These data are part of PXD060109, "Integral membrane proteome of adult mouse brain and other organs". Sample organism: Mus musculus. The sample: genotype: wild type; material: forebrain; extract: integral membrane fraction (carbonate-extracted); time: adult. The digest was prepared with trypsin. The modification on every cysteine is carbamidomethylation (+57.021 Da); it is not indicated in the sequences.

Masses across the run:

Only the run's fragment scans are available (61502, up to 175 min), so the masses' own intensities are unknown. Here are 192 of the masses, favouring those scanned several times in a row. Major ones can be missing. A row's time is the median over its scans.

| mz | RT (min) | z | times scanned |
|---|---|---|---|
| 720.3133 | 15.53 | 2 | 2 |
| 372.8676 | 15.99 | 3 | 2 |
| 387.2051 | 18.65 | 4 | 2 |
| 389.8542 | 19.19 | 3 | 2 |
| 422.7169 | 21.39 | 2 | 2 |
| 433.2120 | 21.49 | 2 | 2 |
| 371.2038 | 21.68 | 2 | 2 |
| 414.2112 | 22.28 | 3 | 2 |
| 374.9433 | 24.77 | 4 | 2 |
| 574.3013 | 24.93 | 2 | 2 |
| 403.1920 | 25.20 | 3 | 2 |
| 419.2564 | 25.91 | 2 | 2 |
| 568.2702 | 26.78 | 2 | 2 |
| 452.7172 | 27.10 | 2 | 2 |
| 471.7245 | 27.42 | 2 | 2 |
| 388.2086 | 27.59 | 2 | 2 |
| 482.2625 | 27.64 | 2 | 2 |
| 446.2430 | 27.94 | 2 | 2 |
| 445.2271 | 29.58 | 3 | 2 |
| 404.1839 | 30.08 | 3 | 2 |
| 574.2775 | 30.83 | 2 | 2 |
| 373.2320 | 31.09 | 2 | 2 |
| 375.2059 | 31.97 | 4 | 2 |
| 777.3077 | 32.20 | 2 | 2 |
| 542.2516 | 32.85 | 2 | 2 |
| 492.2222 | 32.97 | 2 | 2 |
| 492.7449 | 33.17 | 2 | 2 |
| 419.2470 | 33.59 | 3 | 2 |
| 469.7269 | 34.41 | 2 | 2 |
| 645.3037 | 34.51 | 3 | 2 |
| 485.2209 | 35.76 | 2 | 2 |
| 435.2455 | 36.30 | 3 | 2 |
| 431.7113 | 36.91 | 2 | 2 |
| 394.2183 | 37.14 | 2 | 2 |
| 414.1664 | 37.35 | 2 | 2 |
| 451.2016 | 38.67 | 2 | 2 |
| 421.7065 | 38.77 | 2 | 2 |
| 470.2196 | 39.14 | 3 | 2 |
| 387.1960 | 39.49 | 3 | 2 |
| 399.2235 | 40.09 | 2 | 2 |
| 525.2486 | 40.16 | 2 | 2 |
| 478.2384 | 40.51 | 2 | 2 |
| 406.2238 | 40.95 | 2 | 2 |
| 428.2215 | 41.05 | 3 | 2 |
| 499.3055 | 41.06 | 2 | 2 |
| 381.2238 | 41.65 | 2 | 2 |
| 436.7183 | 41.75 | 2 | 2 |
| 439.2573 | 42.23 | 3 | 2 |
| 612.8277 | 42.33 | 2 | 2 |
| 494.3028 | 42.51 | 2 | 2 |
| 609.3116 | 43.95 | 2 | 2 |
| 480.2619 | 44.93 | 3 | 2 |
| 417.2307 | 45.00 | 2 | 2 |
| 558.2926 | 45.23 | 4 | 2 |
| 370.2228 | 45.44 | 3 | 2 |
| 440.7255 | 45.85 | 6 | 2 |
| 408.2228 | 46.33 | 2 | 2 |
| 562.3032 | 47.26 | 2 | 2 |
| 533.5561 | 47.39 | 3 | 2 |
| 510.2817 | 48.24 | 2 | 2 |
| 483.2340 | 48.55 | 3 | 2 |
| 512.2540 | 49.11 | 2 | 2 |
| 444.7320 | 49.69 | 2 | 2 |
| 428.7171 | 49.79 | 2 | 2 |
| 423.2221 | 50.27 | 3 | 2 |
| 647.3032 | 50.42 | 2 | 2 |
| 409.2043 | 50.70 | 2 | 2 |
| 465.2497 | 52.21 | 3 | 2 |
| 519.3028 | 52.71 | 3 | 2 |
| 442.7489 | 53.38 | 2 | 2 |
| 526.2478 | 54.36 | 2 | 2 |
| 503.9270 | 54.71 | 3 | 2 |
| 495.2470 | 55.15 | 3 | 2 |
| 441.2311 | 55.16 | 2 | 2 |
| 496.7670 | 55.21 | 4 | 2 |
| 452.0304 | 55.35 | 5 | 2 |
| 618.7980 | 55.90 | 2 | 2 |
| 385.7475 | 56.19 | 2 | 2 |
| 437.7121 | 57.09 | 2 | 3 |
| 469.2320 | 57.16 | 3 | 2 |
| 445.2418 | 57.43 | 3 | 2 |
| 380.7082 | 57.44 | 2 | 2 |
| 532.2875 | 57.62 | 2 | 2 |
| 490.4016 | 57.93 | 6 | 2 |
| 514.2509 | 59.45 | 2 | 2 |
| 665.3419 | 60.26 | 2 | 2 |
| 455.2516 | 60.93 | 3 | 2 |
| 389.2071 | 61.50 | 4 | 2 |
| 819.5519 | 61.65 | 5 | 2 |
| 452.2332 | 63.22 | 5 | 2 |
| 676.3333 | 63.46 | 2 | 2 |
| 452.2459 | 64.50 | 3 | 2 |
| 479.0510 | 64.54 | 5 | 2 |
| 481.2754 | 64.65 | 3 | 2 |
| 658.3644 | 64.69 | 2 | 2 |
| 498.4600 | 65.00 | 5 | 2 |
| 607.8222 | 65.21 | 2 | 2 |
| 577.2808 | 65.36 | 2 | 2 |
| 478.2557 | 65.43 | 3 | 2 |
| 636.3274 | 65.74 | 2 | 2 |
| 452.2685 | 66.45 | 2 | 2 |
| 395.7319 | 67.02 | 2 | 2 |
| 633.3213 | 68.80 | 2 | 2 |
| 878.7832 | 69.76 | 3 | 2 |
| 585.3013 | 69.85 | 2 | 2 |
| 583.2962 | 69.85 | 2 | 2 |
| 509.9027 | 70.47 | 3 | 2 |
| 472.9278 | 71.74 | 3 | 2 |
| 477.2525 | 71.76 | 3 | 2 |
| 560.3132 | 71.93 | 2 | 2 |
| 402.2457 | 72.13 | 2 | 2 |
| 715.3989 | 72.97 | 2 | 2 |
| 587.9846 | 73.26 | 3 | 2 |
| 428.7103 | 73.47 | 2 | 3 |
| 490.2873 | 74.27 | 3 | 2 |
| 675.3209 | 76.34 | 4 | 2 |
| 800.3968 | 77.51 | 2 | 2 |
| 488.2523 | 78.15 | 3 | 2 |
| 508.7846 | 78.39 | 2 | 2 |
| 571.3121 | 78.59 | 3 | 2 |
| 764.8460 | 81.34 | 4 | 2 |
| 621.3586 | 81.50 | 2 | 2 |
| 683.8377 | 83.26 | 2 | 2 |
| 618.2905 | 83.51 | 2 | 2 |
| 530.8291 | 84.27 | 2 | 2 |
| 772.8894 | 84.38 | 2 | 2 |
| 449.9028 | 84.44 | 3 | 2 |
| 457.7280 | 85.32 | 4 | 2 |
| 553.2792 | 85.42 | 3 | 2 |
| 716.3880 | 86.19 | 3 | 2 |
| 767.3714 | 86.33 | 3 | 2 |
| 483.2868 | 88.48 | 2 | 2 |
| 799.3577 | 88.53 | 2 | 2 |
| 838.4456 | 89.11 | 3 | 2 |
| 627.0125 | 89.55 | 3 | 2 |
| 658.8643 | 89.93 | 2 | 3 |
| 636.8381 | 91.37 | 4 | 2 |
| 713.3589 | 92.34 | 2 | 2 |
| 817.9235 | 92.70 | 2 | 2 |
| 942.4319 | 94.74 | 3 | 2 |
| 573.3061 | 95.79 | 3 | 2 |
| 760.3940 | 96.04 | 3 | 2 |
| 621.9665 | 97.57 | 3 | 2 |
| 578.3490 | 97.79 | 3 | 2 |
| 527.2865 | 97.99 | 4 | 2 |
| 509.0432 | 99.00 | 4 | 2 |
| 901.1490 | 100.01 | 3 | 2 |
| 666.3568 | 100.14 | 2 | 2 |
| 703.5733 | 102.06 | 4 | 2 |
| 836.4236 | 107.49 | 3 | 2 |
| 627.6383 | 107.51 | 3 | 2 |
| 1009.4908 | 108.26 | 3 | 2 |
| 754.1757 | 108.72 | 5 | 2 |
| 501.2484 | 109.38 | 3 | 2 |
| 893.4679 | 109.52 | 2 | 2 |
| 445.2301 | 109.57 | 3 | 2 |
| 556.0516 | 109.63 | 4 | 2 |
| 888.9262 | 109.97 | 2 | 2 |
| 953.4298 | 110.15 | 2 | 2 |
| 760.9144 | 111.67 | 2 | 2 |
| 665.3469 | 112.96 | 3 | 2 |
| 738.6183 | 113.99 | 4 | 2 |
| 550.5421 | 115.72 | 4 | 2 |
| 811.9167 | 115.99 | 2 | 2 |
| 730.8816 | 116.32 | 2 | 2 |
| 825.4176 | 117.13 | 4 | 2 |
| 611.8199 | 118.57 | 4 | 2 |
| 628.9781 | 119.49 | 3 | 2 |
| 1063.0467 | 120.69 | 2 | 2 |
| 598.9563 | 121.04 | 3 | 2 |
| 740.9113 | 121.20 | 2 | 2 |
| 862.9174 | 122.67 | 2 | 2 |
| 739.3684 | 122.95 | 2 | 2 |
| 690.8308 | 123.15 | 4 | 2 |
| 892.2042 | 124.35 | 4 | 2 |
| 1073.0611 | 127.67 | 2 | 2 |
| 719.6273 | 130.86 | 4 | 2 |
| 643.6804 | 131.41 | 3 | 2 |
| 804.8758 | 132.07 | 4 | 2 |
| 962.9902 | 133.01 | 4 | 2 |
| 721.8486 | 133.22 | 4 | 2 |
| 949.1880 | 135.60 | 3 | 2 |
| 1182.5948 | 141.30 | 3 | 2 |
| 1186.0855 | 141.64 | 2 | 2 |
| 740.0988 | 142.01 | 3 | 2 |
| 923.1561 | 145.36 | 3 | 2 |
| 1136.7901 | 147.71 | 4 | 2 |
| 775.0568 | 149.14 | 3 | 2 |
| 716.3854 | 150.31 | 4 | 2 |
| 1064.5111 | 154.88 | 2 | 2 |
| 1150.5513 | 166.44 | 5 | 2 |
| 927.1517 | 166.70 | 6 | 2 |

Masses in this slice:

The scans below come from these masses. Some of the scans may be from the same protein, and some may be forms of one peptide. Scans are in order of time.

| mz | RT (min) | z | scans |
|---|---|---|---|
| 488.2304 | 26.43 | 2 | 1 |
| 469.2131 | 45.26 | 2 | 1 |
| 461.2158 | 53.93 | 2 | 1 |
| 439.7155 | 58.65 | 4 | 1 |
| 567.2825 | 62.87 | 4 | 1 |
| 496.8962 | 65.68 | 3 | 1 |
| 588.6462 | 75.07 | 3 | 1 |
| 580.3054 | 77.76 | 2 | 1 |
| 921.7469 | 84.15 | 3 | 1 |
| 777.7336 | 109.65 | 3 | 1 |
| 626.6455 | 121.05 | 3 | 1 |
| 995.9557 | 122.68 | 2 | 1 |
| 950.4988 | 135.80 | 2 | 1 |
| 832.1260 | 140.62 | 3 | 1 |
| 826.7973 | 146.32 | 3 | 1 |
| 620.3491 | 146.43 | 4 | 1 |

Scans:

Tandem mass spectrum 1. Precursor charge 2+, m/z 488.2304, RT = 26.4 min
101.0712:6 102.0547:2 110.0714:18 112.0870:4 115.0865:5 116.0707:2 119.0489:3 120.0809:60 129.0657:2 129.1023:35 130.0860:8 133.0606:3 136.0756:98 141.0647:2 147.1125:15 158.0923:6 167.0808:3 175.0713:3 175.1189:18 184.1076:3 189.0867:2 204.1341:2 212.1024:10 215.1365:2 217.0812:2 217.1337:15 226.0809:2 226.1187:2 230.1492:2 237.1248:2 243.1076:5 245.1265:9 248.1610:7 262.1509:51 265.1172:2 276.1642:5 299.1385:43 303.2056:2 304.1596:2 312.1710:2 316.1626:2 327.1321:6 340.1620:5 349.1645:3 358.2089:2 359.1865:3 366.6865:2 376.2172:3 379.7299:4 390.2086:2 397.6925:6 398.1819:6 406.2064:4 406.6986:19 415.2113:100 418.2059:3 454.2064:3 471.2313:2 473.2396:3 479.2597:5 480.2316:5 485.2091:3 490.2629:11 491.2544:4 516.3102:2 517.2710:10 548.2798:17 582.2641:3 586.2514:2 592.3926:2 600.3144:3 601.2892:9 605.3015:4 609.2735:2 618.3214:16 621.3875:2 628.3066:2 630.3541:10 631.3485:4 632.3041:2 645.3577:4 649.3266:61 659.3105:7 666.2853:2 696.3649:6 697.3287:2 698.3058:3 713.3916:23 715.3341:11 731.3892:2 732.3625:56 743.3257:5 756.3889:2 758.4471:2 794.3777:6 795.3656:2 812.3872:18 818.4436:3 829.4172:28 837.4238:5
ID: YYTGTQSR
Estimated confidence: confident
Protein: Adhesion G protein-coupled receptor L1 (Adgrl1, Q80TR1)
Peak identities: 136.0756 -> imm(Y) | 649.3266 -> y6 | 262.1509 -> y2 | 299.1385 -> a2 | 406.6986 -> y7^2 | 812.3872 -> y7 | 175.1189 -> y1 | 548.2798 -> y5 | 245.1265 -> y2-NH3 | 398.1819 -> y7-NH3^2 | 397.6925 -> y7-H2O^2 | 794.3777 -> y7-H2O | 101.0712 -> imm(Q) | 327.1321 -> b2 | 158.0923 -> y1-NH3 | 491.2544 -> y4 | 112.0870 -> imm(R-NH3) | 473.2396 -> y4-H2O | 485.2091 -> b4 | 316.1626 -> y6-H2O^2 | 632.3041 -> y6-NH3 | 586.2514 -> b5 | 237.1248 -> y4-H2O^2 | 390.2086 -> y3 | 795.3656 -> y7-NH3
Probable co-eluting peptide: FPNQNQTK, charge 2, m/z 488.75; its peaks: 147.1125 -> y1 | 248.1610 -> y2 | 376.2172 -> y3 | 490.2629 -> y4 | 618.3214 -> y5 | 732.3625 -> y6 | 829.4172 -> y7

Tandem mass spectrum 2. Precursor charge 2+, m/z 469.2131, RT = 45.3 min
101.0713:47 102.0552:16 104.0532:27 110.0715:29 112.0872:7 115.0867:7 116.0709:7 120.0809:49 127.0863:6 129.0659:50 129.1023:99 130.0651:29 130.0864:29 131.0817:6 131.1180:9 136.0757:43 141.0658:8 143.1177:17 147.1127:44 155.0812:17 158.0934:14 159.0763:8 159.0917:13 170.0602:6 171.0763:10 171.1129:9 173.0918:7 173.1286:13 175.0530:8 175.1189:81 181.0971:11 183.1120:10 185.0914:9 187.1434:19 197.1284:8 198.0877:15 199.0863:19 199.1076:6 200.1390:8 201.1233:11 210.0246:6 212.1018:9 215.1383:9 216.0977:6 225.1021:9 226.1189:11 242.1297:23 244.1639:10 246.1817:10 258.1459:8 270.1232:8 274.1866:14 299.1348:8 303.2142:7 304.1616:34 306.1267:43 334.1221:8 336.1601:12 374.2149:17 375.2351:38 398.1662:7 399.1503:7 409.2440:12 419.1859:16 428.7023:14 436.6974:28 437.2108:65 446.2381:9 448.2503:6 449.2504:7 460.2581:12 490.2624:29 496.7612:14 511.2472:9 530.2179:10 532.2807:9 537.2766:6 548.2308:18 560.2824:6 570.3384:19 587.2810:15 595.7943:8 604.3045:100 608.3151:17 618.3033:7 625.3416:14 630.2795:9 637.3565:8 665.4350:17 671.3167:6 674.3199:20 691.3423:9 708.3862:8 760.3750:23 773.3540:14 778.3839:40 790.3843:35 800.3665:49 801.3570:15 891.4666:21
ID: M(+15.99)WNDTVR
Estimated confidence: confident
Protein: Adhesion G protein-coupled receptor L1 (Adgrl1, Q80TR1) (or a close relative)
Peak identities: 604.3045 -> y5 | 175.1189 -> y1 | 437.2108 -> prec-CH4SO^2 | 306.1267 -> a2 | 375.2351 -> y3 | 790.3843 -> y6 | 490.2624 -> y4 | 104.0532 -> imm(M) | 587.2810 -> y5-NH3 | 274.1866 -> y2 | 773.3540 -> y6-NH3 | 158.0934 -> y1-NH3 | 159.0917 -> imm(W) | 334.1221 -> b2 | 270.1232 -> b2-CH4SO | 112.0872 -> imm(R-NH3)

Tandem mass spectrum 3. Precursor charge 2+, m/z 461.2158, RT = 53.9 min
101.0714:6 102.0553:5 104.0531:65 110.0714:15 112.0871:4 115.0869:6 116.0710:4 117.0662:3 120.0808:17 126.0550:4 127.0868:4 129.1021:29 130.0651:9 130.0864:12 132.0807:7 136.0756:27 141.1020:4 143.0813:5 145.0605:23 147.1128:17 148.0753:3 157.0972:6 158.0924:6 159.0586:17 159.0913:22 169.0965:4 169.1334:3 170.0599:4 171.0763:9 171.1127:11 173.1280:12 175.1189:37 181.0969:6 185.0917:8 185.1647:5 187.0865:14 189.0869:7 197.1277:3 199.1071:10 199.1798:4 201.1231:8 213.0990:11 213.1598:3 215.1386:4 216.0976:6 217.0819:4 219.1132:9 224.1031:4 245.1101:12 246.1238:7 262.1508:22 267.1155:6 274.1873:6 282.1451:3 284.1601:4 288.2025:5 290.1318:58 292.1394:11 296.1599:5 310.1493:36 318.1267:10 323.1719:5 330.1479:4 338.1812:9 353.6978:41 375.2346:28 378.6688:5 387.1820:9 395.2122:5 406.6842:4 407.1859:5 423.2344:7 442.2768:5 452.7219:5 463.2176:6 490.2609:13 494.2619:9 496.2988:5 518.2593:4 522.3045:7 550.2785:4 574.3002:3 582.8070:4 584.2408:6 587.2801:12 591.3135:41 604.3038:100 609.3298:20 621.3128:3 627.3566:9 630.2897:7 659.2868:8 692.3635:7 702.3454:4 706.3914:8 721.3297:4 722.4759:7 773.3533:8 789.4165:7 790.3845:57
Against scan 2, this peptide measures about 15.99 Da lighter. The peaks in common include that scan's y1, y2, y3, y4, y5 and y6. Shifted by that mass: scan 2's b2 to 318.1267.
ID: MWNDTVR
Estimated confidence: confident
Protein: Adhesion G protein-coupled receptor L1 (Adgrl1, Q80TR1) (or a close relative)
Peak identities: 604.3038 -> y5 | 104.0531 -> imm(M) | 290.1318 -> a2 | 790.3845 -> y6 | 175.1189 -> y1 | 375.2346 -> y3 | 159.0913 -> imm(W) | 490.2609 -> y4 | 587.2801 -> y5-NH3 | 318.1267 -> b2 | 387.1820 -> y6-NH3^2 | 773.3533 -> y6-NH3 | 158.0924 -> y1-NH3 | 274.1873 -> y2 | 112.0871 -> imm(R-NH3)

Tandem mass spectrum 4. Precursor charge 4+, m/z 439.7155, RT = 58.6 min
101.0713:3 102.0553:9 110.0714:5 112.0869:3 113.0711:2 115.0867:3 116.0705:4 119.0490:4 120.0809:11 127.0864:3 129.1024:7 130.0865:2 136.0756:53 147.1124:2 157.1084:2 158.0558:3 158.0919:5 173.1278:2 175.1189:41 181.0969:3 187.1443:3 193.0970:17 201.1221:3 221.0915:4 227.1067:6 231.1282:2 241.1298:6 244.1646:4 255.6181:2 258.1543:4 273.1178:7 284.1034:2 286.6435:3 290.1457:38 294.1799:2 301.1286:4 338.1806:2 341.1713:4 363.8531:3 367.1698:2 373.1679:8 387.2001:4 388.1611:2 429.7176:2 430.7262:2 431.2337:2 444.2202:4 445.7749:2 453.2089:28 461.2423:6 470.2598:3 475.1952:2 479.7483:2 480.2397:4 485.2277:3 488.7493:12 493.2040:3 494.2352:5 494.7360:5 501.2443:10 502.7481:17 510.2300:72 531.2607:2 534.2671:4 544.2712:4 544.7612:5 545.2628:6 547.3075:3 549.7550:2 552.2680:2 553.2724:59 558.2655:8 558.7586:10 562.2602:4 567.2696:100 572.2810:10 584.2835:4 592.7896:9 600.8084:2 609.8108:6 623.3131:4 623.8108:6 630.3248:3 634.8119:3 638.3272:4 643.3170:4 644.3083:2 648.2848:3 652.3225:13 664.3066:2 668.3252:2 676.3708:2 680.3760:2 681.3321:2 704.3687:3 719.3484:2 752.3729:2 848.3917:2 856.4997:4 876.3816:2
ID: TREGQFREELGYDR
Estimated confidence: confident
Protein: Membrane protein MLC1 (Mlc1, Q8VHK5)
Peak identities: 567.2696 -> b9^2 | 510.2300 -> y4 | 136.0756 -> imm(Y) | 175.1189 -> y1 | 290.1457 -> y2 | 453.2089 -> y3 | 193.0970 -> internal GY-CO | 502.7481 -> b8^2 | 652.3225 -> b11^2 | 120.0809 -> imm(F) | 558.7586 -> b9-NH3^2 | 572.2810 -> b5 | 592.7896 -> y9^2 | 102.0553 -> imm(E) | 558.2655 -> b9-H2O^2 | 273.1178 -> y2-NH3 | 227.1067 -> y3^2 | 241.1298 -> b2-NH3 | 623.8108 -> b10^2 | 494.7360 -> b8-NH3^2+i | 494.2352 -> b8-NH3^2 | 158.0919 -> y1-NH3 | 387.2001 -> b3 | 643.3170 -> b11-H2O^2 | 258.1543 -> b2 | 221.0915 -> internal GY | 623.3131 -> y5 | 444.2202 -> b4 | 562.2602 -> internal FREE | 493.2040 -> y4-NH3 | 112.0869 -> imm(R-NH3) | 101.0713 -> imm(Q) | 286.6435 -> b5^2 | 429.7176 -> b7-NH3^2 | 157.1084 -> y1-H2O | 255.6181 -> y4^2 | 719.3484 -> b6 | 552.2680 -> y13^3

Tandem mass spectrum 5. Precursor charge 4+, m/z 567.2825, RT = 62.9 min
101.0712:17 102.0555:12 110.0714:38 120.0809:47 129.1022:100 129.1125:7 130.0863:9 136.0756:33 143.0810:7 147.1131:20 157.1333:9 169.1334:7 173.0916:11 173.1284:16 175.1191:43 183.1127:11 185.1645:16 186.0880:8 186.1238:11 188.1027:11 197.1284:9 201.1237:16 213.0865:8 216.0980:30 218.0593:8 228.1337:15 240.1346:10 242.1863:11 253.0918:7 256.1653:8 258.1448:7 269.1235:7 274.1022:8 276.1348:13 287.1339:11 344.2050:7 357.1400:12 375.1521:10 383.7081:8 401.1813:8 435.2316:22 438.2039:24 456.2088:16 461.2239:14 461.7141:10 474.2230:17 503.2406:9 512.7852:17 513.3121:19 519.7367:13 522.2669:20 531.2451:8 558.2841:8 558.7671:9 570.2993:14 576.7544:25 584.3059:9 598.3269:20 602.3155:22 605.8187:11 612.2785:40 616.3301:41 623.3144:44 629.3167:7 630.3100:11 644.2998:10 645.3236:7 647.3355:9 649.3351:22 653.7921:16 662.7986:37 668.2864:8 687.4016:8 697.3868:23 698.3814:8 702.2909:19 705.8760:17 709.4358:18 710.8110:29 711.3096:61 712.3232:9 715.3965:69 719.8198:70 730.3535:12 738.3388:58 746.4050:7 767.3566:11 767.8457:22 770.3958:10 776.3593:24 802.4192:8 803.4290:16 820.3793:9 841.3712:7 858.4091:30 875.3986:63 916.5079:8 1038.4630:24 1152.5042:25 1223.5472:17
ID: IKSGETVINTANYHDTSPYR
Estimated confidence: confident
Protein: Adhesion G protein-coupled receptor L1 (Adgrl1, Q80TR1)
Peak identities: 719.8198 -> y12^2 | 715.3965 -> b7 | 875.3986 -> y7 | 711.3096 -> y12-NH3^2 | 738.3388 -> y6 | 623.3144 -> y5 | 175.1191 -> y1 | 616.3301 -> b6 | 612.2785 -> y10^2 | 110.0714 -> imm(H) | 662.7986 -> y11^2 | 136.0756 -> imm(Y) | 216.0980 -> internal NT | 710.8110 -> y12-H2O^2 | 1152.5042 -> y9 | 576.7544 -> y9^2 | 1038.4630 -> y8 | 438.2039 -> y7^2 | 776.3593 -> y13^2 | 697.3868 -> b7-H2O | 435.2316 -> y3 | 767.8457 -> y13-NH3^2 | 522.2669 -> y4 | 1223.5472 -> y10 | 653.7921 -> y11-H2O^2 | 173.1284 -> internal TV-CO | 201.1237 -> internal TV | 228.1337 -> internal IN | 519.7367 -> y8^2 | 102.0555 -> imm(E) | 767.3566 -> y13-H2O^2 | 287.1339 -> internal NTA | 242.1863 -> b2 | 183.1127 -> internal TV-H2O | 188.1027 -> internal NT-CO | 605.8187 -> b12-H2O^2 | 173.0916 -> internal TA | 375.1521 -> internal SGET | 186.0880 -> internal AN | 687.4016 -> a7 | 274.1022 -> internal SGE | 269.1235 -> internal NTA-H2O | 129.1125 -> imm(R) | 253.0918 -> internal HD | 258.1448 -> b5^2

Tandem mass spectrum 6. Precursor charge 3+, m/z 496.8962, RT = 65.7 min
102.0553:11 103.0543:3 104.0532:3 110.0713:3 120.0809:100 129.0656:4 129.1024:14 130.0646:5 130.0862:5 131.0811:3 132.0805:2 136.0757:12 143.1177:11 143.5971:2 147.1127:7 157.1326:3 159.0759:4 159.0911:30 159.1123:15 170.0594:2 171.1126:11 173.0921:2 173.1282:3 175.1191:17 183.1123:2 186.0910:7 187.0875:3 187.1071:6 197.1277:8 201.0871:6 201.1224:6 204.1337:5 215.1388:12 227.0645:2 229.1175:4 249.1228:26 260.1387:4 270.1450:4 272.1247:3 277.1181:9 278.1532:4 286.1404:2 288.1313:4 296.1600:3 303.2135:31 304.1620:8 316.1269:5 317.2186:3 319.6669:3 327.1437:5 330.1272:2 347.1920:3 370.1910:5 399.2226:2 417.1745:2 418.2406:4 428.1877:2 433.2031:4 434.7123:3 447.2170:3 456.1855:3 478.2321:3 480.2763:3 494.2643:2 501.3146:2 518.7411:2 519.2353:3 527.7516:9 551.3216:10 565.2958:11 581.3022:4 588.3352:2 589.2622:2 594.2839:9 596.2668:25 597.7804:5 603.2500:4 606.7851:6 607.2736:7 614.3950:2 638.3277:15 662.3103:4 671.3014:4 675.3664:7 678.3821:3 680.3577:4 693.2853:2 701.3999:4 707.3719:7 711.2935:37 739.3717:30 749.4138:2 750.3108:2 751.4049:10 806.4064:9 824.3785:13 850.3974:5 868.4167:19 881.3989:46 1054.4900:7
ID: FEGTWETGYDKR
Estimated confidence: confident
Protein: Adhesion G protein-coupled receptor L1 (Adgrl1, Q80TR1)
Peak identities: 120.0809 -> imm(F) | 303.2135 -> y2 | 739.3717 -> y6 | 159.0911 -> imm(W) | 249.1228 -> a2 | 868.4167 -> y7 | 175.1191 -> y1 | 638.3277 -> y5 | 136.0757 -> imm(Y) | 102.0553 -> imm(E) | 277.1181 -> b2 | 527.7516 -> y8^2 | 1054.4900 -> y8 | 606.7851 -> y10^2 | 850.3974 -> y7-H2O | 316.1269 -> b3-H2O | 370.1910 -> y6^2 | 597.7804 -> y10-H2O^2 | 581.3022 -> y4 | 671.3014 -> y11^2 | 603.2500 -> b5-H2O | 418.2406 -> y3 | 159.0759 -> internal GT | 519.2353 -> y8-NH3^2 | 131.0811 -> internal GT-CO | 319.6669 -> y5^2 | 434.7123 -> y7^2 | 750.3108 -> b6 | 518.7411 -> y8-H2O^2 | 143.5971 -> y2-NH3^2 | 417.1745 -> b4-H2O
Probable co-eluting peptide: EDAIAFAEK, charge 2, m/z 497.25; its peaks: 147.1127 -> y1 | 347.1920 -> y3 | 494.2643 -> y4 | 565.2958 -> y5 | 678.3821 -> y6 | 749.4138 -> y7

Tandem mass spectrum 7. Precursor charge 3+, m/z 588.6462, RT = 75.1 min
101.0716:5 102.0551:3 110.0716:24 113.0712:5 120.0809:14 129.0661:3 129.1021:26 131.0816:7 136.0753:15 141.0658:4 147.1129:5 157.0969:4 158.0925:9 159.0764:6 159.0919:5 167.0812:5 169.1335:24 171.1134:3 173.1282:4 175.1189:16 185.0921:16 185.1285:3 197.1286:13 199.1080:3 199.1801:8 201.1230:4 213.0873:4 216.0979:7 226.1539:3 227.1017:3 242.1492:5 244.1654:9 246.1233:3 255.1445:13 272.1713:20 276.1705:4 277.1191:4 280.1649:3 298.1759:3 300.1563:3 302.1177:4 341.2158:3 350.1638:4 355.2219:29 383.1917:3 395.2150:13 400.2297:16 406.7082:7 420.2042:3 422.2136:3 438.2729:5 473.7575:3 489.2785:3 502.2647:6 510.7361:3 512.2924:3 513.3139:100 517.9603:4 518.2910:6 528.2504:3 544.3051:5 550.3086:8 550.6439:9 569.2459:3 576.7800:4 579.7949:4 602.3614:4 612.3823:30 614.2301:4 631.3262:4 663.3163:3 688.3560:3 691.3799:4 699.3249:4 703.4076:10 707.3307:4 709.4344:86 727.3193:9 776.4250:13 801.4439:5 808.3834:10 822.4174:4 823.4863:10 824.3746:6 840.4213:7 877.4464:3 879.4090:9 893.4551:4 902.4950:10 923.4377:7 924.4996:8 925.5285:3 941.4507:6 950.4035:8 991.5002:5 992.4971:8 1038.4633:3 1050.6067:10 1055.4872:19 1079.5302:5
ID: GTM(+15.99)GNHLLTNPVLQPR
Estimated confidence: confident
Protein: Adhesion G protein-coupled receptor L1 (Adgrl1, Q80TR1)
Peak identities: 513.3139 -> y4 | 709.4344 -> y6 | 612.3823 -> y5 | 355.2219 -> y6^2 | 169.1335 -> internal PV-CO | 110.0716 -> imm(H) | 272.1713 -> y2 | 1055.4872 -> b10 | 175.1189 -> y1 | 400.2297 -> y3 | 197.1286 -> internal PV | 255.1445 -> y2-NH3 | 727.3193 -> b7 | 158.0925 -> y1-NH3 | 923.4377 -> b9-H2O | 216.0979 -> internal TN | 131.0816 -> a2 | 941.4507 -> b9 | 159.0764 -> b2 | 991.5002 -> b10-CH4SO | 242.1492 -> internal LQ | 101.0716 -> imm(Q) | 438.2729 -> internal PVLQ | 614.2301 -> b6 | 576.7800 -> b11^2 | 699.3249 -> a7 | 141.0658 -> b2-H2O | 663.3163 -> b7-CH4SO | 341.2158 -> internal VLQ | 1038.4633 -> b10-NH3 | 422.2136 -> internal GNHL | 877.4464 -> b9-CH4SO | 528.2504 -> b10^2

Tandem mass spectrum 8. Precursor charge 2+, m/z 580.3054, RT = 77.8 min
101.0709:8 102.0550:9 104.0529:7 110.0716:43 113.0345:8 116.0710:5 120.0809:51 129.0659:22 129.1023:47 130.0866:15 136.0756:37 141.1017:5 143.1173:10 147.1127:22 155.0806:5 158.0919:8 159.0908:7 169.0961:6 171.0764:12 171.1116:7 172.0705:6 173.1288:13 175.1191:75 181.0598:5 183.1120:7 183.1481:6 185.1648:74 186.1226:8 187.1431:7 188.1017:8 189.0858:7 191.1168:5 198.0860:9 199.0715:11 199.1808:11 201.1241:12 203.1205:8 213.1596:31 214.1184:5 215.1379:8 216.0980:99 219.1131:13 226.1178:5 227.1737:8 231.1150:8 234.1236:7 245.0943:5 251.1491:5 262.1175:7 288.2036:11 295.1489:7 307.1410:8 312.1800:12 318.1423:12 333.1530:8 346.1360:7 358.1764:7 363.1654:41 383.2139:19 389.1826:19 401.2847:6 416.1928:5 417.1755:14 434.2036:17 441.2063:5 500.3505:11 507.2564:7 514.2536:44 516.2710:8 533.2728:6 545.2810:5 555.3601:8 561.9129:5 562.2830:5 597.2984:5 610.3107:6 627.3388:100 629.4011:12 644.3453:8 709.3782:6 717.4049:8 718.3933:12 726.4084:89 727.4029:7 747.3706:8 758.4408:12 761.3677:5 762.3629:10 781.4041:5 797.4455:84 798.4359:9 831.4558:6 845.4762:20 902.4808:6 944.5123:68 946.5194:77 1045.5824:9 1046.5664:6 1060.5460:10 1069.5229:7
ID: TNFAVLMAHR
Estimated confidence: confident
Protein: Adhesion G protein-coupled receptor L1 (Adgrl1, Q80TR1)
Peak identities: 627.3388 -> y5 | 216.0980 -> b2 | 726.4084 -> y6 | 797.4455 -> y7 | 175.1191 -> y1 | 185.1648 -> internal VL-CO | 944.5123 -> y8 | 120.0809 -> imm(F) | 514.2536 -> y4 | 110.0716 -> imm(H) | 363.1654 -> b3 | 213.1596 -> internal VL | 383.2139 -> y3 | 434.2036 -> b4 | 417.1755 -> b4-NH3 | 219.1131 -> internal FA | 312.1800 -> y2 | 199.0715 -> b2-NH3 | 143.1173 -> internal AV-CO | 198.0860 -> b2-H2O | 158.0919 -> y1-NH3 | 333.1530 -> internal NFA | 188.1017 -> a2 | 104.0529 -> imm(M) | 234.1236 -> internal NF-CO | 171.1116 -> internal AV | 346.1360 -> b3-NH3 | 295.1489 -> y2-NH3 | 262.1175 -> internal NF | 533.2728 -> b5 | 610.3107 -> y5-NH3 | 709.3782 -> y6-NH3 | 191.1168 -> internal FA-CO | 416.1928 -> b4-H2O

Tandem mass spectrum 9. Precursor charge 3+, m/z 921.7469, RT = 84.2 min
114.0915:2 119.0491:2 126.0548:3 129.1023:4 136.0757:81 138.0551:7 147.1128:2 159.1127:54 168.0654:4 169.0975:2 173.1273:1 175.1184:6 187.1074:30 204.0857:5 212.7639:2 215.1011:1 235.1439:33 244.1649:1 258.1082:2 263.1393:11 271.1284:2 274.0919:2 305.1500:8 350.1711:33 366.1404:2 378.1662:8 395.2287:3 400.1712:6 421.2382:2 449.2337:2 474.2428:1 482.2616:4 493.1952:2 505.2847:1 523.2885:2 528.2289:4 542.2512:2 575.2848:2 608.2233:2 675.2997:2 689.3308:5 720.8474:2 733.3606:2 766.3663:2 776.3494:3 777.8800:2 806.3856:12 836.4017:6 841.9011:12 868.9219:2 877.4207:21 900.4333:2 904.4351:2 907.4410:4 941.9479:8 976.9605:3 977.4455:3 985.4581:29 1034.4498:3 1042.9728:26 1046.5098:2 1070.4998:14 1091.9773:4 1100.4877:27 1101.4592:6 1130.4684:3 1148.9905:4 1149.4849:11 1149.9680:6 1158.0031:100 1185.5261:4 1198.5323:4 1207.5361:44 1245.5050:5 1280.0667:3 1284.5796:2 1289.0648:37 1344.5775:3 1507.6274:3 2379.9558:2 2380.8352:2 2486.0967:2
ID: SVYVDDDSEAAGNRVDYAFNTNANR
Estimated confidence: confident
Protein: Adhesion G protein-coupled receptor L1 (Adgrl1, Q80TR1)
Peak identities: 1158.0031 -> y21^2 | 136.0757 -> imm(Y) | 159.1127 -> a2 | 1207.5361 -> y22^2 | 1289.0648 -> y23^2 | 235.1439 -> internal VY-CO | 350.1711 -> b3 | 187.1074 -> b2 | 985.4581 -> y18^2 | 1100.4877 -> y20^2 | 1042.9728 -> y19^2 | 877.4207 -> y16^2 | 1070.4998 -> y9 | 806.3856 -> y14^2 | 841.9011 -> y15^2 | 263.1393 -> internal VY | 1149.4849 -> y21-NH3^2 | 941.9479 -> y17^2 | 378.1662 -> internal YVD | 175.1184 -> y1 | 836.4017 -> y7 | 689.3308 -> y6 | 1185.5261 -> y10 | 1148.9905 -> y21-H2O^2 | 907.4410 -> y8 | 1091.9773 -> y20-NH3^2 | 1198.5323 -> y22-H2O^2 | 1034.4498 -> y19-NH3^2 | 1280.0667 -> y23-H2O^2 | 720.8474 -> y12^2 | 493.1952 -> internal YVDD | 1284.5796 -> y11 | 575.2848 -> y5 | 169.0975 -> b2-H2O | 449.2337 -> b4 | 777.8800 -> y13^2 | 215.1011 -> internal VD | 474.2428 -> y4

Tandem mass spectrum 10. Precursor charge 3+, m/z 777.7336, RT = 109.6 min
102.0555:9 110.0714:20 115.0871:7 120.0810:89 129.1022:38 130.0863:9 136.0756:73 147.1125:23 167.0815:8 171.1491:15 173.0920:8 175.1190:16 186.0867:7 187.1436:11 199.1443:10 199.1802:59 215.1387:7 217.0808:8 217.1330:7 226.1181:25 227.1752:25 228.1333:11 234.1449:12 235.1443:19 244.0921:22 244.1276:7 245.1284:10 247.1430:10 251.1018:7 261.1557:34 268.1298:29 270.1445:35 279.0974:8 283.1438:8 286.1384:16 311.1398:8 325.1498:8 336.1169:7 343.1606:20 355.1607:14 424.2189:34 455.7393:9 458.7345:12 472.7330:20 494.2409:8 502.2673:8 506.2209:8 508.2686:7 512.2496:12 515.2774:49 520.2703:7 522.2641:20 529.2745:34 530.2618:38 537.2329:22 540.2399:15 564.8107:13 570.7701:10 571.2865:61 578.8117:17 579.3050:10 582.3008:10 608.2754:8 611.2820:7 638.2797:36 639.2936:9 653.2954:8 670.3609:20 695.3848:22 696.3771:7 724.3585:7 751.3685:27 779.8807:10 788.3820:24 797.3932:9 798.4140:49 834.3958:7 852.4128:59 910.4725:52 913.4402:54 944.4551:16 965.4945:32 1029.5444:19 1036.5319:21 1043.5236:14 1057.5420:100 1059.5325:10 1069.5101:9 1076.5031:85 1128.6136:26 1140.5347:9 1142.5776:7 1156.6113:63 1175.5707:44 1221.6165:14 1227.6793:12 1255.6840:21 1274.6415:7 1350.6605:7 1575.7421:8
ID: LPNRVDGTGFVVYDGAVFYNK
Estimated confidence: confident
Protein: Adhesion G protein-coupled receptor L1 (Adgrl1, Q80TR1)
Peak identities: 1057.5420 -> b10 | 120.0810 -> imm(F) | 1076.5031 -> y9 | 136.0756 -> imm(Y) | 1156.6113 -> b11 | 571.2865 -> y4 | 913.4402 -> y8 | 910.4725 -> b9 | 798.4140 -> y7 | 1175.5707 -> y10 | 129.1022 -> y1-H2O | 261.1557 -> y2 | 424.2189 -> y3 | 529.2745 -> b10^2 | 1128.6136 -> a11 | 147.1125 -> y1 | 695.3848 -> b6 | 244.0921 -> internal DGA | 1255.6840 -> b12 | 670.3609 -> y5 | 343.1606 -> internal DGAV | 1029.5444 -> a10 | 578.8117 -> b11^2 | 171.1491 -> internal VV-CO | 1227.6793 -> a12 | 228.1333 -> internal GAV | 582.3008 -> internal PNRVD | 247.1430 -> internal FV | 199.1443 -> internal VV | 455.7393 -> b9^2 | 130.0863 -> y1-NH3 | 279.0974 -> internal YD | 311.1398 -> internal FY | 283.1438 -> internal FY-CO | 336.1169 -> internal YDG | 251.1018 -> internal YD-CO | 520.2703 -> b10-H2O^2 | 1274.6415 -> y11 | 244.1276 -> y2-NH3

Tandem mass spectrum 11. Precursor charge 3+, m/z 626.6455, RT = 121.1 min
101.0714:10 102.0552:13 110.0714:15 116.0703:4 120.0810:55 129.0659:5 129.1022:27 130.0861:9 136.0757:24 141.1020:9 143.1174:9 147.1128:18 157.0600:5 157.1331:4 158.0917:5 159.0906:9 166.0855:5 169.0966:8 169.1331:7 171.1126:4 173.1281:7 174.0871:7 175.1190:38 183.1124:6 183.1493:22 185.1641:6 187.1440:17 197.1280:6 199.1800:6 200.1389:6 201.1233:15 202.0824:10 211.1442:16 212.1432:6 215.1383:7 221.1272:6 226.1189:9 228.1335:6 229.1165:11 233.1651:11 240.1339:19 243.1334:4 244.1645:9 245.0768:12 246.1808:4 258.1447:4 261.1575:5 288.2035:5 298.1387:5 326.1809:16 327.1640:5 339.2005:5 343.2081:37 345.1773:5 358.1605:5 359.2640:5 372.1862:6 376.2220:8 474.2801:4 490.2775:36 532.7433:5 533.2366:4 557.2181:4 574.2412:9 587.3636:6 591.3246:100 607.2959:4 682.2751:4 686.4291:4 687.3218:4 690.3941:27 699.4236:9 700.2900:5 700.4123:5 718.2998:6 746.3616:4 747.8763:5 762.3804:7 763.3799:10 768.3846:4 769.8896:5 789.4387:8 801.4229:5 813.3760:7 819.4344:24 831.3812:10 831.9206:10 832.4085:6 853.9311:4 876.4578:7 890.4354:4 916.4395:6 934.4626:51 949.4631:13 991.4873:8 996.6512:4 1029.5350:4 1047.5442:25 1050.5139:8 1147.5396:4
ID: GSISDGSNILDEVTFPAR
Estimated confidence: confident
Protein: Membrane protein MLC1 (Mlc1, Q8VHK5)
Peak identities: 591.3246 -> y5 | 120.0810 -> imm(F) | 934.4626 -> y8 | 175.1190 -> y1 | 343.2081 -> y3 | 490.2775 -> y4 | 690.3941 -> y6 | 1047.5442 -> y9 | 819.4344 -> y7 | 240.1339 -> b3-H2O | 326.1809 -> y3-NH3 | 201.1233 -> internal SI | 102.0552 -> imm(E) | 245.0768 -> internal DE | 229.1165 -> internal LD | 202.0824 -> internal SN | 831.3812 -> b9 | 141.1020 -> internal PA-CO | 169.0966 -> internal PA | 174.0871 -> internal SN-CO | 813.3760 -> b9-H2O | 173.1281 -> internal SI-CO | 183.1124 -> internal SI-H2O | 228.1335 -> internal NI | 372.1862 -> internal GSNI | 200.1389 -> internal NI-CO | 718.2998 -> b8 | 700.2900 -> b8-H2O | 801.4229 -> y7-H2O | 358.1605 -> internal LDE | 345.1773 -> b4 | 158.0917 -> y1-NH3 | 327.1640 -> b4-H2O | 258.1447 -> b3 | 1029.5350 -> y9-H2O

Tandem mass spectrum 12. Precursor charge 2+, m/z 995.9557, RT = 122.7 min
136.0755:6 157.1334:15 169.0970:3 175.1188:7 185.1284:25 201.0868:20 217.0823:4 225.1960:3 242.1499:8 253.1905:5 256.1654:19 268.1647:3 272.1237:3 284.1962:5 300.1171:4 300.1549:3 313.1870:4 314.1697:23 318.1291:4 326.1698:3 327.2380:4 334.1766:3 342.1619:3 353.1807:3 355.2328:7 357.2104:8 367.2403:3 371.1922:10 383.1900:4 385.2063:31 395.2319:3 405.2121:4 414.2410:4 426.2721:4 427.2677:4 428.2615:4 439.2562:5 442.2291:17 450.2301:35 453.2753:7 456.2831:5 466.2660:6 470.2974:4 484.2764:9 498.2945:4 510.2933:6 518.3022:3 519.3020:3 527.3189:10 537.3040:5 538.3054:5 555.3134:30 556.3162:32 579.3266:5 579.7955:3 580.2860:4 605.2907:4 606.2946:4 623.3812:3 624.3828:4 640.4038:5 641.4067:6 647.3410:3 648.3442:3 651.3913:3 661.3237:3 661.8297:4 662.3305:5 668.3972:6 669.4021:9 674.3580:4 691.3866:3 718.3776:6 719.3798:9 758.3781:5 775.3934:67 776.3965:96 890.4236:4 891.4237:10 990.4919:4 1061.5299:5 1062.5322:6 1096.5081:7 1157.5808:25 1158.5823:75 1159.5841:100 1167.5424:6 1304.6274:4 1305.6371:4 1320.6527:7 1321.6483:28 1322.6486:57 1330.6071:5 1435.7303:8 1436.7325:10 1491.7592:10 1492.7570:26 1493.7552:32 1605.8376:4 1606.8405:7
ID: TDTLTEYASWEDYVAAR
Estimated confidence: probable
Protein: Adhesion G protein-coupled receptor L1 (Adgrl1, Q80TR1)
Peak identities: 1096.5081 -> y9 | 175.1188 -> y1 | 136.0755 -> imm(Y) | 1167.5424 -> y10 | 1330.6071 -> y11 | 579.3266 -> y5 | 300.1171 -> b3-H2O | 318.1291 -> b3 | 217.0823 -> b2
Probable co-eluting peptide: AIAELGIYPAVDPLDSTSR, charge 2, m/z 994.52; its peaks: 185.1284 -> b2 | 256.1654 -> b3 | 385.2063 -> b4 | 450.2301 -> y4 | 498.2945 -> b5 | 555.3134 -> b6 | 668.3972 -> b7 | 775.3934 -> y7 | 890.4236 -> y8 | 1157.5808 -> y11 | 1320.6527 -> y12

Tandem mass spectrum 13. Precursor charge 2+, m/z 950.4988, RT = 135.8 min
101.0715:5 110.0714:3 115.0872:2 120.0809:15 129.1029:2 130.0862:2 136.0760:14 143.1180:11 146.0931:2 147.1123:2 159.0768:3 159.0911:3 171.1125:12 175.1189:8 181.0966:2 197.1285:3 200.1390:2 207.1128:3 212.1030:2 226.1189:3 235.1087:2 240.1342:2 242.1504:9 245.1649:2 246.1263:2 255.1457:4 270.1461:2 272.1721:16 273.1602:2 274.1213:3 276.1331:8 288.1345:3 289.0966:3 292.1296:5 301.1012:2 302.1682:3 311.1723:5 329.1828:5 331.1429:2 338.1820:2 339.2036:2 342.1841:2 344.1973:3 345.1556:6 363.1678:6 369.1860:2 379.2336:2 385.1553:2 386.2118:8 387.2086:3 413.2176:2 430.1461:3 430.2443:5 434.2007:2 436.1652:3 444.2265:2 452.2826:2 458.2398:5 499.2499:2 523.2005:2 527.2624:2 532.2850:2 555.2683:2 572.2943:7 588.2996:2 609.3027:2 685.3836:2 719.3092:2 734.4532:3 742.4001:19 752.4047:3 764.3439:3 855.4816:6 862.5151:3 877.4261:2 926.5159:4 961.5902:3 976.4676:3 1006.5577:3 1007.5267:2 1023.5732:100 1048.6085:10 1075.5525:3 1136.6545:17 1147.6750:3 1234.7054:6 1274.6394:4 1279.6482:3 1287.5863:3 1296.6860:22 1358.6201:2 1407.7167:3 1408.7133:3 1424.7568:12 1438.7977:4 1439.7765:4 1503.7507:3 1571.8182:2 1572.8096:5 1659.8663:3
ID: GIASFQCLPALGLWNPR
Estimated confidence: confident
Protein: Adhesion G protein-coupled receptor L1 (Adgrl1, Q80TR1)
Peak identities: 1023.5732 -> y9 | 1296.6860 -> y11 | 742.4001 -> y6 | 1136.6545 -> y10 | 272.1721 -> y2 | 120.0809 -> imm(F) | 1424.7568 -> y12 | 171.1125 -> b2 | 143.1180 -> a2 | 242.1504 -> b3 | 175.1189 -> y1 | 276.1331 -> internal FQ | 386.2118 -> y3 | 572.2943 -> y4 | 363.1678 -> internal SFQ | 855.4816 -> y7 | 345.1556 -> internal SFQ-H2O | 311.1723 -> b4-H2O | 101.0715 -> imm(Q) | 329.1828 -> b4 | 458.2398 -> b5-H2O | 255.1457 -> y2-NH3 | 926.5159 -> y8 | 289.0966 -> internal QC | 436.1652 -> internal FQC | 1006.5577 -> y9-NH3 | 159.0911 -> imm(W) | 1408.7133 -> y12-NH3+i | 1407.7167 -> y12-NH3 | 207.1128 -> internal SF-CO | 159.0768 -> internal AS | 764.3439 -> b7 | 1279.6482 -> y11-NH3 | 274.1213 -> internal CL | 1571.8182 -> y13 | 523.2005 -> internal SFQC | 339.2036 -> internal PALG | 235.1087 -> internal SF | 685.3836 -> y5 | 555.2683 -> y4-NH3 | 434.2007 -> internal ASFQ | 369.1860 -> y3-NH3 | 877.4261 -> b8 | 212.1030 -> internal NP | 246.1263 -> internal CL-CO

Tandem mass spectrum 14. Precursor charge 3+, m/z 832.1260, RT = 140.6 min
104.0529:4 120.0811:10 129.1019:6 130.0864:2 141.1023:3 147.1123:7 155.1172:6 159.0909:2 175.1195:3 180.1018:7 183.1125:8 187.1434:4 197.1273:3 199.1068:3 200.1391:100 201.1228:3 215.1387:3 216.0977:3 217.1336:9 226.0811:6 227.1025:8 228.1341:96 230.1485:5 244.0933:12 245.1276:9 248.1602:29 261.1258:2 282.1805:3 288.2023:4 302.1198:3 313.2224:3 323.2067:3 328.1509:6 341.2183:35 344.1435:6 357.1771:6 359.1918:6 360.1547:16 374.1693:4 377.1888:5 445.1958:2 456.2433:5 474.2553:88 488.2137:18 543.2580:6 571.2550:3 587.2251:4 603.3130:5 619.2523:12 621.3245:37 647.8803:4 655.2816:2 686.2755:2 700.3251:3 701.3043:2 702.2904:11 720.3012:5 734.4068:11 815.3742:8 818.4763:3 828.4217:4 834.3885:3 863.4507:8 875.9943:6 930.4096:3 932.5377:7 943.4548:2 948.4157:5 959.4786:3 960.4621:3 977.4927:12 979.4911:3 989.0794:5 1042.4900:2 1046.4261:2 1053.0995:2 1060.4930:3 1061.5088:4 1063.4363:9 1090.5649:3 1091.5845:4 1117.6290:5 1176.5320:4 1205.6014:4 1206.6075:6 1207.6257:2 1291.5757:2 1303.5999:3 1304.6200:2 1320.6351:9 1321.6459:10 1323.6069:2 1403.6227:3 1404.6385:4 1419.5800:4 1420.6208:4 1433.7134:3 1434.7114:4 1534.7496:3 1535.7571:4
ID: LM(+15.99)EQLLDILDAQLQALRPIER
Estimated confidence: probable
Protein: Adhesion G protein-coupled receptor L1 (Adgrl1, Q80TR1)
Peak identities: 932.5377 -> y16^2 | 875.9943 -> y15^2 | 989.0794 -> y17^2 | 1117.6290 -> y19^2 | 104.0529 -> imm(M) | 647.8803 -> y11^2 | 818.4763 -> y14^2 | 175.1195 -> y1 | 197.1273 -> b2-CH4SO | 261.1258 -> b2 | 1053.0995 -> y18^2
Probable co-eluting peptide: NIIPFDQMTIDDLNEIFPETK, charge 3, m/z 831.75; its peaks: 147.1123 -> y1 | 228.1341 -> b2 | 248.1602 -> y2 | 341.2183 -> b3 | 474.2553 -> y4 | 621.3245 -> y5 | 734.4068 -> y6 | 828.4217 -> b7 | 863.4507 -> y7 | 977.4927 -> y8 | 1205.6014 -> y10 | 1320.6351 -> y11 | 1433.7134 -> y12

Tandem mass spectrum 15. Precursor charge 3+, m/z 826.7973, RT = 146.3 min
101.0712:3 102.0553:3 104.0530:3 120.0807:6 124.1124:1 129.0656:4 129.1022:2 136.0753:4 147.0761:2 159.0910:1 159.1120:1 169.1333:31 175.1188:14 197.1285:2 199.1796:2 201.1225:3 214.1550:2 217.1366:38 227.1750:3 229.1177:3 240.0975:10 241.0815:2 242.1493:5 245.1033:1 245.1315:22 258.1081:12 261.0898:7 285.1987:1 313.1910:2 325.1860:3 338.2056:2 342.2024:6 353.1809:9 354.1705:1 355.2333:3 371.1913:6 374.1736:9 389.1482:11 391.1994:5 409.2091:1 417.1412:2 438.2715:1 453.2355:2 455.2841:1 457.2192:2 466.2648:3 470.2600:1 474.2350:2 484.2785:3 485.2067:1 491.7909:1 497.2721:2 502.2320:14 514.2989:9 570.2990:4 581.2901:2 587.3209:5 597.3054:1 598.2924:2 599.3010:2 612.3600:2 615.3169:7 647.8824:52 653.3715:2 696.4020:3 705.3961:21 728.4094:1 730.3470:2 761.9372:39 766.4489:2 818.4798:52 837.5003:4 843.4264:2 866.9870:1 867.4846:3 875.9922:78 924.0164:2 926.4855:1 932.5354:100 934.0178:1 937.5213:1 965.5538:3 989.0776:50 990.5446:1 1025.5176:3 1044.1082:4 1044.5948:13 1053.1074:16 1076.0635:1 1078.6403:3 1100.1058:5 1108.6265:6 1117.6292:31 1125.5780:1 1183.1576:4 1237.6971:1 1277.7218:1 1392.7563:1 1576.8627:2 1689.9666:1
Compared with scan 14, this peptide measures about 15.99 Da lighter. The peaks in common include that scan's y1, y11^2, y14^2, y15^2, y16^2, y17^2, y18^2 and y19^2.
ID: LMEQLLDILDAQLQALRPIER
Estimated confidence: confident
Protein: Adhesion G protein-coupled receptor L1 (Adgrl1, Q80TR1)
Peak identities: 932.5354 -> y16^2 | 875.9922 -> y15^2 | 647.8824 -> y11^2 | 818.4798 -> y14^2 | 989.0776 -> y17^2 | 761.9372 -> y13^2 | 217.1366 -> a2 | 1117.6292 -> y19^2 | 245.1315 -> b2 | 705.3961 -> y12^2 | 1053.1074 -> y18^2 | 175.1188 -> y1 | 502.2320 -> b4 | 1044.5948 -> y18-NH3^2 | 258.1081 -> internal EQ | 389.1482 -> internal MEQ | 240.0975 -> internal EQ-H2O | 374.1736 -> b3 | 514.2989 -> y4 | 353.1809 -> internal EQL-H2O | 615.3169 -> b5 | 261.0898 -> internal ME | 371.1913 -> internal EQL | 1108.6265 -> y19-H2O^2 | 342.2024 -> internal LLD | 242.1493 -> internal QL | 587.3209 -> a5 | 1183.1576 -> y20^2 | 1044.1082 -> y18-H2O^2 | 837.5003 -> y7-NH3 | 101.0712 -> imm(Q) | 965.5538 -> y8-NH3 | 227.1750 -> internal LL | 1078.6403 -> y9-NH3 | 229.1177 -> internal LD | 104.0530 -> imm(M) | 867.4846 -> y15-NH3^2 | 102.0553 -> imm(E) | 355.2333 -> internal QLL | 201.1225 -> internal LD-CO | 484.2785 -> internal EQLL | 214.1550 -> internal QL-CO | 474.2350 -> a4 | 653.3715 -> y5-NH3 | 199.1796 -> internal LL-CO | 612.3600 -> y10^2 | 843.4264 -> b7 | 598.2924 -> b5-NH3 | 766.4489 -> y6-NH3 | 924.0164 -> y16-NH3^2 | 497.2721 -> y4-NH3 | 485.2067 -> b4-NH3 | 1277.7218 -> y11-NH3 | 470.2600 -> internal QLLD | 491.7909 -> y8^2 | 1392.7563 -> y12-NH3 | 866.9870 -> y15-H2O^2 | 597.3054 -> b5-H2O | 455.2841 -> internal LLDI

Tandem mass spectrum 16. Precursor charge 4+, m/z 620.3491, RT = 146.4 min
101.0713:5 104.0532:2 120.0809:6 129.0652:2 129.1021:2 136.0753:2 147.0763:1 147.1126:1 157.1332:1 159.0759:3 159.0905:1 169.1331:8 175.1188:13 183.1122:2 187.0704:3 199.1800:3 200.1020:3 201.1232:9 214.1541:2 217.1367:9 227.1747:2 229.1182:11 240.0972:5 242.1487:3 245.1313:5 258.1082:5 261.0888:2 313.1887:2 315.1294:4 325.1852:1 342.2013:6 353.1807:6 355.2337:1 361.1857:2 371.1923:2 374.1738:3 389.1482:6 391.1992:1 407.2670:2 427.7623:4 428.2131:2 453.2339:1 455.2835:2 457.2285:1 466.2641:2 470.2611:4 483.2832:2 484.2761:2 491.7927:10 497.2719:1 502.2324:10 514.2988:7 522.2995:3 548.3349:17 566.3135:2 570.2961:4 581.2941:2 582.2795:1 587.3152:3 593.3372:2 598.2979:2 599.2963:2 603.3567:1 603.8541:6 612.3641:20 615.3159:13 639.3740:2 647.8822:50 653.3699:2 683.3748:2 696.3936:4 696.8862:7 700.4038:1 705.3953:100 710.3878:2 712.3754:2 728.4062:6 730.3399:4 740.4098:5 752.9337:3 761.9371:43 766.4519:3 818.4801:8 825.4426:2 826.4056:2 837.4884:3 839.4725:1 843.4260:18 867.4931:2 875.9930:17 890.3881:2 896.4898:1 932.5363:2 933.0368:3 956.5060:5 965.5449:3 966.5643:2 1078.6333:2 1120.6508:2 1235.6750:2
Same neutral mass as scan 15, at another charge and at about the same time. Recurring here: scan 15's y8^2, y10^2, y11^2, y12^2, y13^2, y14^2, y15^2 and y16^2.
ID: LMEQLLDILDAQLQALRPIER
Estimated confidence: confident
Protein: Adhesion G protein-coupled receptor L1 (Adgrl1, Q80TR1)
Peak identities: 705.3953 -> y12^2 | 647.8822 -> y11^2 | 761.9371 -> y13^2 | 612.3641 -> y10^2 | 843.4260 -> b7 | 875.9930 -> y15^2 | 548.3349 -> y9^2 | 175.1188 -> y1 | 615.3159 -> b5 | 229.1182 -> internal LD | 491.7927 -> y8^2 | 502.2324 -> b4 | 201.1232 -> internal LD-CO | 217.1367 -> a2 | 818.4801 -> y14^2 | 696.8862 -> y12-NH3^2 | 514.2988 -> y4 | 342.2013 -> internal LLD | 389.1482 -> internal MEQ | 728.4062 -> b6 | 353.1807 -> internal EQL-H2O | 603.8541 -> y10-NH3^2 | 245.1313 -> b2 | 258.1082 -> internal EQ | 956.5060 -> b8 | 101.0713 -> imm(Q) | 240.0972 -> internal EQ-H2O | 696.3936 -> y12-H2O^2 | 315.1294 -> internal DAQ | 427.7623 -> y7^2 | 470.2611 -> internal QLLD | 199.1800 -> internal LL-CO | 159.0759 -> internal DA-CO | 752.9337 -> y13-H2O^2 | 965.5449 -> y8-NH3 | 766.4519 -> y6-NH3 | 837.4884 -> y7-NH3 | 187.0704 -> internal DA | 242.1487 -> internal QL | 374.1738 -> b3 | 200.1020 -> internal AQ | 933.0368 -> y16^2+i | 371.1923 -> internal EQL | 653.3699 -> y5-NH3 | 1078.6333 -> y9-NH3 | 227.1747 -> internal LL | 932.5363 -> y16^2 | 261.0888 -> internal ME | 484.2761 -> internal EQLL | 104.0532 -> imm(M) | 313.1887 -> internal AQL | 214.1541 -> internal QL-CO | 710.3878 -> b6-H2O | 455.2835 -> internal LLDI | 639.3740 -> y11-NH3^2 | 483.2832 -> y8-NH3^2 | 428.2131 -> internal LDAQ | 826.4056 -> b7-NH3 | 603.3567 -> y10-H2O^2 | 700.4038 -> a6 | 355.2337 -> internal QLL | 497.2719 -> y4-NH3 | 457.2285 -> internal DILD

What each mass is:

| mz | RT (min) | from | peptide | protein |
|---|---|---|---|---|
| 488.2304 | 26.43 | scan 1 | YYTGTQSR | Adgrl1 |
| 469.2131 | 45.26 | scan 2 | M(+15.99)WNDTVR | Adgrl1 (or a close relative) |
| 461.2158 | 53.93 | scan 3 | MWNDTVR | Adgrl1 (or a close relative) |
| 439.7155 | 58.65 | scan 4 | TREGQFREELGYDR | Mlc1 |
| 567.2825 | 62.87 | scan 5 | IKSGETVINTANYHDTSPYR | Adgrl1 |
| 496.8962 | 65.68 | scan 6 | FEGTWETGYDKR | Adgrl1 |
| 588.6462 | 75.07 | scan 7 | GTM(+15.99)GNHLLTNPVLQPR | Adgrl1 |
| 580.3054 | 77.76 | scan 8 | TNFAVLMAHR | Adgrl1 |
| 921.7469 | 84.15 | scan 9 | SVYVDDDSEAAGNRVDYAFNTNANR | Adgrl1 |
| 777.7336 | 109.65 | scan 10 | LPNRVDGTGFVVYDGAVFYNK | Adgrl1 |
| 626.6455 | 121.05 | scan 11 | GSISDGSNILDEVTFPAR | Mlc1 |
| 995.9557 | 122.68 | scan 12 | TDTLTEYASWEDYVAAR | Adgrl1 |
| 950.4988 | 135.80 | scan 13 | GIASFQCLPALGLWNPR | Adgrl1 |
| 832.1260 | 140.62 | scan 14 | LM(+15.99)EQLLDILDAQLQALRPIER | Adgrl1 |
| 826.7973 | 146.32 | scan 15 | LMEQLLDILDAQLQALRPIER | Adgrl1 |
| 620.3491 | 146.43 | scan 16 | LMEQLLDILDAQLQALRPIER | Adgrl1 |

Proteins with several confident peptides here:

- Scans 1, 2, 3, 5, 6, 7, 8, 9, 10, 12, 13, 14, 15 and 16: 11 peptides of Adhesion G protein-coupled receptor L1 (Adgrl1, Q80TR1). These scans cover residues 179-195, 202-222, 237-256, 297-308, 325-349, 504-520, 571-591, 833-842, 1135-1142, 1146-1152 and 1173-1188 of its 1466 residues. 1 of the peptides could also come from a close relative.
- Scans 4 and 11: 2 peptides of Membrane protein MLC1 (Mlc1, Q8VHK5). These scans cover residues 2-15 and 182-199 of its 382 residues.